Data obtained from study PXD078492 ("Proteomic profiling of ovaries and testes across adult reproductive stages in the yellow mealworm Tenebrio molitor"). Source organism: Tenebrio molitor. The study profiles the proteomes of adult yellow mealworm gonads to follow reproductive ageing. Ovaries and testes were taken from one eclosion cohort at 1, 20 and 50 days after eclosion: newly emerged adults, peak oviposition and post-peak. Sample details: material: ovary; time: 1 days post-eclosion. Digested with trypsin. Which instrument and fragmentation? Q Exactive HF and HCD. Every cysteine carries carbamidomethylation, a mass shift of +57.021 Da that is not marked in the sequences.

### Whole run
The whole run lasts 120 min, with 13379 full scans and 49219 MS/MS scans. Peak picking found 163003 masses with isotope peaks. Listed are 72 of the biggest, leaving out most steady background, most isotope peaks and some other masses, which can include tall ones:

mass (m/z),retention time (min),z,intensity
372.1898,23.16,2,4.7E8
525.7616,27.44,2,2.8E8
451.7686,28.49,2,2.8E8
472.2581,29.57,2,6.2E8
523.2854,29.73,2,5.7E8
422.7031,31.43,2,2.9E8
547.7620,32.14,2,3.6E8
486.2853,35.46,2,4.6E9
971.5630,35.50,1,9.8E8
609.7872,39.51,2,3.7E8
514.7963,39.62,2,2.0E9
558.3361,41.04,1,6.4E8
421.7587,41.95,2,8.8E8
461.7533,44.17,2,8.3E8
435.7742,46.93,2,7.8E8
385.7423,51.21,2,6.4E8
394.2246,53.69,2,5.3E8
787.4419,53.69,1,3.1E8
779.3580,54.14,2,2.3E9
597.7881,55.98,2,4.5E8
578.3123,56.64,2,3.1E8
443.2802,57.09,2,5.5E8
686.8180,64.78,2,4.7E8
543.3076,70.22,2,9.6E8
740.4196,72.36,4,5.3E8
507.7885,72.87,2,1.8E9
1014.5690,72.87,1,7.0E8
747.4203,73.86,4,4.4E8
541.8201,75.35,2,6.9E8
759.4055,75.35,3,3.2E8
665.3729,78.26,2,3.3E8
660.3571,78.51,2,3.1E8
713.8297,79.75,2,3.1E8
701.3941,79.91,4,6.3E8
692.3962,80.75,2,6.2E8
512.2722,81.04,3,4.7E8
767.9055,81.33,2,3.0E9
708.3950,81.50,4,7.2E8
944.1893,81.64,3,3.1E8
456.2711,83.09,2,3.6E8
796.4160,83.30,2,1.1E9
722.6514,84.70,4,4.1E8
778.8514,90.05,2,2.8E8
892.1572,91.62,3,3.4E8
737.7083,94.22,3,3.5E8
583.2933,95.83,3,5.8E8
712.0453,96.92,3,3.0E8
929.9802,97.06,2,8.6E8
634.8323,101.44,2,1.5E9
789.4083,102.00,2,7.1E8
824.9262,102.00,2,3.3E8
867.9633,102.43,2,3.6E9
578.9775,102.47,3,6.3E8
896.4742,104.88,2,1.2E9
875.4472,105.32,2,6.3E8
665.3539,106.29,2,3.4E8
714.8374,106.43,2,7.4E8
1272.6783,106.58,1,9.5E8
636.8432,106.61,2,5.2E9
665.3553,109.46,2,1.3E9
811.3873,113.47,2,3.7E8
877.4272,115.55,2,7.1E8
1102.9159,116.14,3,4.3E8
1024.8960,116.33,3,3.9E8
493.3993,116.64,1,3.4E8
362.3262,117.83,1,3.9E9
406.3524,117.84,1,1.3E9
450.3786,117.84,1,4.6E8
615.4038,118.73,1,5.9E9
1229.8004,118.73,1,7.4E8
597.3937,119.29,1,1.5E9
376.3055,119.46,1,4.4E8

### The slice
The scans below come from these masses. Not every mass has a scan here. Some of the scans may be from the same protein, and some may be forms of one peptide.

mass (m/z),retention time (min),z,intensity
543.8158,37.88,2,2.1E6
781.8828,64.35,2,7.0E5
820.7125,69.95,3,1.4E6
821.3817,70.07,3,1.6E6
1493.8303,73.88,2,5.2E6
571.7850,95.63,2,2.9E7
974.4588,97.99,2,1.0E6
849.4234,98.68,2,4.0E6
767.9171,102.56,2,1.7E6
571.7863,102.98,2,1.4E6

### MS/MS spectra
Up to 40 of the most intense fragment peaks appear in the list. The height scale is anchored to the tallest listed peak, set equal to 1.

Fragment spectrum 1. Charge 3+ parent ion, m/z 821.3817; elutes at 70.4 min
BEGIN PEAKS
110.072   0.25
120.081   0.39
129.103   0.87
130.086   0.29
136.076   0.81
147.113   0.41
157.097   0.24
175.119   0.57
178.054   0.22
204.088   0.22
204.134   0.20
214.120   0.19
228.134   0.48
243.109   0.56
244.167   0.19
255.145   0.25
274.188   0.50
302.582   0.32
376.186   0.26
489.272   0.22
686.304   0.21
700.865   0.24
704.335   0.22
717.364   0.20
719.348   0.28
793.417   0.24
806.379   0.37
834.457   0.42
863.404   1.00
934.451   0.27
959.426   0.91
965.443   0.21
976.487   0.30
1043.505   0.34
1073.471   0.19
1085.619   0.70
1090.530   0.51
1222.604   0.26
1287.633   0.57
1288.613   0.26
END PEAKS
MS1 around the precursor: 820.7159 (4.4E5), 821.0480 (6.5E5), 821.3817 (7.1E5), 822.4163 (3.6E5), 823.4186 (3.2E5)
Peak labels:
immonium H: 110.07
y1: 175.12
y2: 274.19
y6: 719.35
y7: 806.38
y8: 863.40
y9: 976.49
y10: 1090.53
Shortlist:
* TGTSISHCPESNVNLGSGICDVR via the M+2 peak - 90%
From: Guanine deaminase (GEV33_014966, A0A8J6H480)

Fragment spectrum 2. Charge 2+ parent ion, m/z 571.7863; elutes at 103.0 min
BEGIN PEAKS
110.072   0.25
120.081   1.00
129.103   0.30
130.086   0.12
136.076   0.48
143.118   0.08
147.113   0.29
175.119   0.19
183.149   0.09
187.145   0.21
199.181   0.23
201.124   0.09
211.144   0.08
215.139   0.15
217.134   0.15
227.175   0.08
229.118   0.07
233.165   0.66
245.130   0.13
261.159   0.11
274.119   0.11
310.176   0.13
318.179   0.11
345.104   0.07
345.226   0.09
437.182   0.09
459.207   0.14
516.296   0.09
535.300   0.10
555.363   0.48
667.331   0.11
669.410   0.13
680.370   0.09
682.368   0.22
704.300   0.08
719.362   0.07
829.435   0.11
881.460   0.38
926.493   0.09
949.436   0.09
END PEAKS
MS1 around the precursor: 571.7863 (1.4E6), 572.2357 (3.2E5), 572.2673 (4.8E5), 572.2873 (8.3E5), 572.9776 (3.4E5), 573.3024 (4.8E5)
Peak labels:
immonium F: 120.08
y1: 175.12
y5: 535.30
y6: 682.37
b7-H2O: 704.30
y7: 829.44
y8: 926.49
Shortlist:
* SEPFFGGFVR - 99%
From: Attacin C-terminal domain-containing protein (GEV33_001461, A0A8J6HPI5)

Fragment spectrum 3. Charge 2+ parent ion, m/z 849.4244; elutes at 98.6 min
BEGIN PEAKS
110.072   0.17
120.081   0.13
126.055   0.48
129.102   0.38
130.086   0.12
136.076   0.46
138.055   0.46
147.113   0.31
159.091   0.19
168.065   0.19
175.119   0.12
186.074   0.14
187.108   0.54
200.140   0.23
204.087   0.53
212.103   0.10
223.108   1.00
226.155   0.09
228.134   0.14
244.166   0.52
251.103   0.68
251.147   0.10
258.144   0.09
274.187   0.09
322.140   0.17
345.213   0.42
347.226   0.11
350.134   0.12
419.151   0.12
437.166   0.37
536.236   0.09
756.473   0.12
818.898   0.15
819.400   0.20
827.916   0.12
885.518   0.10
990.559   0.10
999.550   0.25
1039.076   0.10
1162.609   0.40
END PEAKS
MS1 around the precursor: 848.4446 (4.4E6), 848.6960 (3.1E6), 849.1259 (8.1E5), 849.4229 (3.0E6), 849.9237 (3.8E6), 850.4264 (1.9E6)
Peak labels:
y1-H2O: 129.10
y1-NH3: 130.09
immonium Y: 136.08
y1: 147.11
NL-CO internal: 200.14
a2: 223.11
y2-H2O: 226.16
NL internal: 228.13
y2: 244.17
b2: 251.10
b3: 322.14
y3: 345.21
YAD internal: 350.13
b4: 437.17
b5: 536.24
y9: 999.55
y10: 1162.61
Shortlist:
* SYADVYNEANLLTPK - 99%
From: Guanine deaminase (GEV33_014966, A0A8J6H480)

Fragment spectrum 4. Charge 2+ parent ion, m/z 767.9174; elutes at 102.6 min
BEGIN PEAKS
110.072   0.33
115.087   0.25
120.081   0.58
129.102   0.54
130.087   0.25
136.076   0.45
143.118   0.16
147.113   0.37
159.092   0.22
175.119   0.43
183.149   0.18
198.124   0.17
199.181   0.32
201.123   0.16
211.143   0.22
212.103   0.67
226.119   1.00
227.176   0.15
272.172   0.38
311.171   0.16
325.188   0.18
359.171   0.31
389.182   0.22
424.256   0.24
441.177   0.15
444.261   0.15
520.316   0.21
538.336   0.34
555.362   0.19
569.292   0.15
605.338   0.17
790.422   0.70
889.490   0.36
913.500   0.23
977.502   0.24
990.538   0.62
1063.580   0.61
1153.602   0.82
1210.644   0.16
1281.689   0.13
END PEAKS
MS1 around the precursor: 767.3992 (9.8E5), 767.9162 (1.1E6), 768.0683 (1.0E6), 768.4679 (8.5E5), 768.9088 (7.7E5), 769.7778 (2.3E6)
Peak labels:
immonium F: 120.08
y1-H2O: 129.10
y1-NH3: 130.09
immonium Y: 136.08
y1: 147.11
a2: 183.15
b2: 211.14
b3: 325.19
PNF internal: 359.17
y5: 569.29
y10: 1063.58
y11: 1210.64
Shortlist:
* IPNFPGINIYTASK - 90%
From: Cytochrome P450 monooxygenase (GEV33_011953, A0A8J6HA06)

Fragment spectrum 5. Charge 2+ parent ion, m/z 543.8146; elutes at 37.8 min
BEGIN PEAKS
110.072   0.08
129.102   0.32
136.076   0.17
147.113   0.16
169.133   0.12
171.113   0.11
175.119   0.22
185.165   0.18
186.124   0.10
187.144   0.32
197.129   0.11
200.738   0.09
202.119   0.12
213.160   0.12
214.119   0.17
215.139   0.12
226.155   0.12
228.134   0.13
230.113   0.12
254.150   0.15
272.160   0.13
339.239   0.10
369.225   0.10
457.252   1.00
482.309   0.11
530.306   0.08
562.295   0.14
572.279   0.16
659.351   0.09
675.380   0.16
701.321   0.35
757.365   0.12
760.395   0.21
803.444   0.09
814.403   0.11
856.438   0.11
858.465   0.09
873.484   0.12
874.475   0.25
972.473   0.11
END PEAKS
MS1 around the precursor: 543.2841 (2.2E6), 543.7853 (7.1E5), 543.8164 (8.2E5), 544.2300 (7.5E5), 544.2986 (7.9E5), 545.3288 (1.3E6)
Peak labels:
y1: 175.12
a2: 185.17
b2: 213.16
y4-H2O: 457.25
y5: 562.30
y6: 675.38
y7: 803.44
y8: 874.48
Shortlist:
* VLAQLSTAQR - 75%
From: Uncharacterized protein (GEV33_009562, A0A8J6HEK0), if the peptide is right

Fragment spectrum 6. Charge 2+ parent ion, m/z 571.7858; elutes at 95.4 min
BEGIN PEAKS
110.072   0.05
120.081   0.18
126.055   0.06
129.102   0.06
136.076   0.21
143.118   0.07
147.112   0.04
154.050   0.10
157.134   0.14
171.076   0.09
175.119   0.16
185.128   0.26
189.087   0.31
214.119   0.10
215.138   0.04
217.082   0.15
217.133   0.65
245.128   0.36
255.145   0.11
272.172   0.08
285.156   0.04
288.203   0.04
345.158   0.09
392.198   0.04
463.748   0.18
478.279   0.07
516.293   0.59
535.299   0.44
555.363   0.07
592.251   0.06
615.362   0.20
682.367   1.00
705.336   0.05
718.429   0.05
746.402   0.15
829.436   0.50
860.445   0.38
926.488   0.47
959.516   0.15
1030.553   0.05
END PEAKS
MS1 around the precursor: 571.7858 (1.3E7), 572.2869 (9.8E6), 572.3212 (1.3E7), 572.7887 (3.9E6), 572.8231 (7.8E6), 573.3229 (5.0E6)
The same precursor as scan 2, but 8 min earlier. Recurring here: that scan's y1, y5, y6, y7 and y8.
Peak labels:
immonium F: 120.08
y1: 175.12
a2: 189.09
b2: 217.08
PF-CO internal: 217.13
PF internal: 245.13
PFF internal: 392.20
y8(2+): 463.75
y4: 478.28
y5: 535.30
y6: 682.37
y7: 829.44
y8: 926.49
Shortlist:
* SEPFFGGFVR - 99%
From: Attacin C-terminal domain-containing protein (GEV33_001461, A0A8J6HPI5)

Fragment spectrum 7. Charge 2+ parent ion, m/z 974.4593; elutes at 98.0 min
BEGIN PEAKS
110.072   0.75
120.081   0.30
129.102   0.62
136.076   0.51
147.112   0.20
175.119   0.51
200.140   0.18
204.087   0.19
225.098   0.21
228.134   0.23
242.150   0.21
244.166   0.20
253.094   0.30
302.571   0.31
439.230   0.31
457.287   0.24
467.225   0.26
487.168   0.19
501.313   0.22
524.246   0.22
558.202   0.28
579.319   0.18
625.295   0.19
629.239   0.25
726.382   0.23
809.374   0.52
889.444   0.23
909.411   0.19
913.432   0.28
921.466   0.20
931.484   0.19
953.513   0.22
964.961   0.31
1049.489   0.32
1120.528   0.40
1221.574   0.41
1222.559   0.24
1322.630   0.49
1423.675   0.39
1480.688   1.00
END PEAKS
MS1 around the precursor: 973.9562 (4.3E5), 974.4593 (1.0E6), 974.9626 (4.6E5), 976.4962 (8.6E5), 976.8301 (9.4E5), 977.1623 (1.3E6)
Peak labels:
immonium H: 110.07
immonium F: 120.08
immonium Y: 136.08
y1: 175.12
DH-CO internal: 225.10
DH internal: 253.09
a4: 439.23
b4: 467.23
b5: 524.25
y5: 579.32
b6: 625.30
y14(2+): 809.37
precursor-H2O(2+): 964.96
y8: 1049.49
y9: 1120.53
y10: 1221.57
y11: 1322.63
y12: 1423.68
y13: 1480.69
Shortlist:
* TLDHGTTTACYFGSLFR via the M+1 peak - 99%
From: Guanine deaminase (GEV33_014966, A0A8J6H480)

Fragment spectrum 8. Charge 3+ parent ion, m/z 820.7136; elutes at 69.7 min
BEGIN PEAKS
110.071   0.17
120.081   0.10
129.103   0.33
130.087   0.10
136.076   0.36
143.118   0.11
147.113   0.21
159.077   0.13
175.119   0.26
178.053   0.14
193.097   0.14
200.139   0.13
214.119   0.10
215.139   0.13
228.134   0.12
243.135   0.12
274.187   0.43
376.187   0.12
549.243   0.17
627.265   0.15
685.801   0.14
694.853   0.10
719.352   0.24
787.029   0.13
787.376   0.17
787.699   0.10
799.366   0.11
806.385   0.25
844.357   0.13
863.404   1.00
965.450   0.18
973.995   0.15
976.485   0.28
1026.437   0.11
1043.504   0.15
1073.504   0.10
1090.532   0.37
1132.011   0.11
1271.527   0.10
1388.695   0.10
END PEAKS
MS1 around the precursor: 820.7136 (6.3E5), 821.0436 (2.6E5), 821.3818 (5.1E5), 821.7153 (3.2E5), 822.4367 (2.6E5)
Peak labels:
immonium H: 110.07
b2: 159.08
y1: 175.12
NL-CO internal: 200.14
NV internal: 214.12
NL internal: 228.13
y2: 274.19
y4: 549.24
b12-H2O(2+): 627.27
b13(2+): 685.80
y6: 719.35
y22(3+): 787.03
b15(2+): 799.37
y7: 806.39
b8: 844.36
y8: 863.40
y9: 976.49
y10-NH3: 1073.50
y10: 1090.53
b12: 1271.53
Shortlist:
* TGTSISHCPESNVNLGSGICDVR - 99%
From: Guanine deaminase (GEV33_014966, A0A8J6H480)

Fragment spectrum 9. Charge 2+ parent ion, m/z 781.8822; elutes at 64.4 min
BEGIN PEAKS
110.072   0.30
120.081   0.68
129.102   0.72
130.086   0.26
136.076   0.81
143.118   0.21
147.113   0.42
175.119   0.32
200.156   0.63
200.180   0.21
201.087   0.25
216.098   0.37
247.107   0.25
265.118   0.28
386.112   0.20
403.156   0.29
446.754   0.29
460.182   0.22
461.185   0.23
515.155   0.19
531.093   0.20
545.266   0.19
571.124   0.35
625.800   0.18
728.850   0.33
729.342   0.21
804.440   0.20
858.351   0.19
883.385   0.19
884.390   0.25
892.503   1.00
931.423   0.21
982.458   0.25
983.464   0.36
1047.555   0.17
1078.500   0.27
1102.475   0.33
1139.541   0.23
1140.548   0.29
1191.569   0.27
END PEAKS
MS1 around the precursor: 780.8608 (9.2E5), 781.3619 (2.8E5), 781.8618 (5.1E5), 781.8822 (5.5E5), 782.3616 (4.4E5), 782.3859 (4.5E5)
Peak labels:
immonium F: 120.08
y1: 175.12
b2: 216.10
y8: 931.42
y9: 1078.50
y10: 1191.57
Shortlist:
* NTGVLFANDVNNER - 90%
From: Ribosomal RNA methyltransferase NOP2 (GEV33_005383, A0A8J6HNF5)

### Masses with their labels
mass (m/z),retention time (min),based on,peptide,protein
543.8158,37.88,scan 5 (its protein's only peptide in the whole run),VLAQLSTAQR (uncertain),"Uncharacterized protein (A0A8J6HEK0), if the peptide is right (rests on one peptide)"
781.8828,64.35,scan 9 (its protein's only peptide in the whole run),NTGVLFANDVNNER,Ribosomal RNA methyltransferase NOP2 (A0A8J6HNF5) (rests on one peptide)
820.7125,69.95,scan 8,TGTSISHCPESNVNLGSGICDVR,Guanine deaminase (A0A8J6H480)
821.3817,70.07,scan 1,TGTSISHCPESNVNLGSGICDVR via the M+2 peak,Guanine deaminase (A0A8J6H480)
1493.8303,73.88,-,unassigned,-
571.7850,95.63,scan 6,SEPFFGGFVR,Attacin C-terminal domain-containing protein (A0A8J6HPI5)
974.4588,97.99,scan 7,TLDHGTTTACYFGSLFR via the M+1 peak,Guanine deaminase (A0A8J6H480)
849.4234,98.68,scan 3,SYADVYNEANLLTPK,Guanine deaminase (A0A8J6H480)
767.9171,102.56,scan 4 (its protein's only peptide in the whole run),IPNFPGINIYTASK,Cytochrome P450 monooxygenase (A0A8J6HA06) (rests on one peptide)
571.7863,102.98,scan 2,SEPFFGGFVR,Attacin C-terminal domain-containing protein (A0A8J6HPI5)

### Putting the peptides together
- Scans 1, 3, 7 and 8: 3 peptides of Guanine deaminase (GEV33_014966, A0A8J6H480). These scans cover residues 137-153, 264-278 and 298-320 of its 430 residues.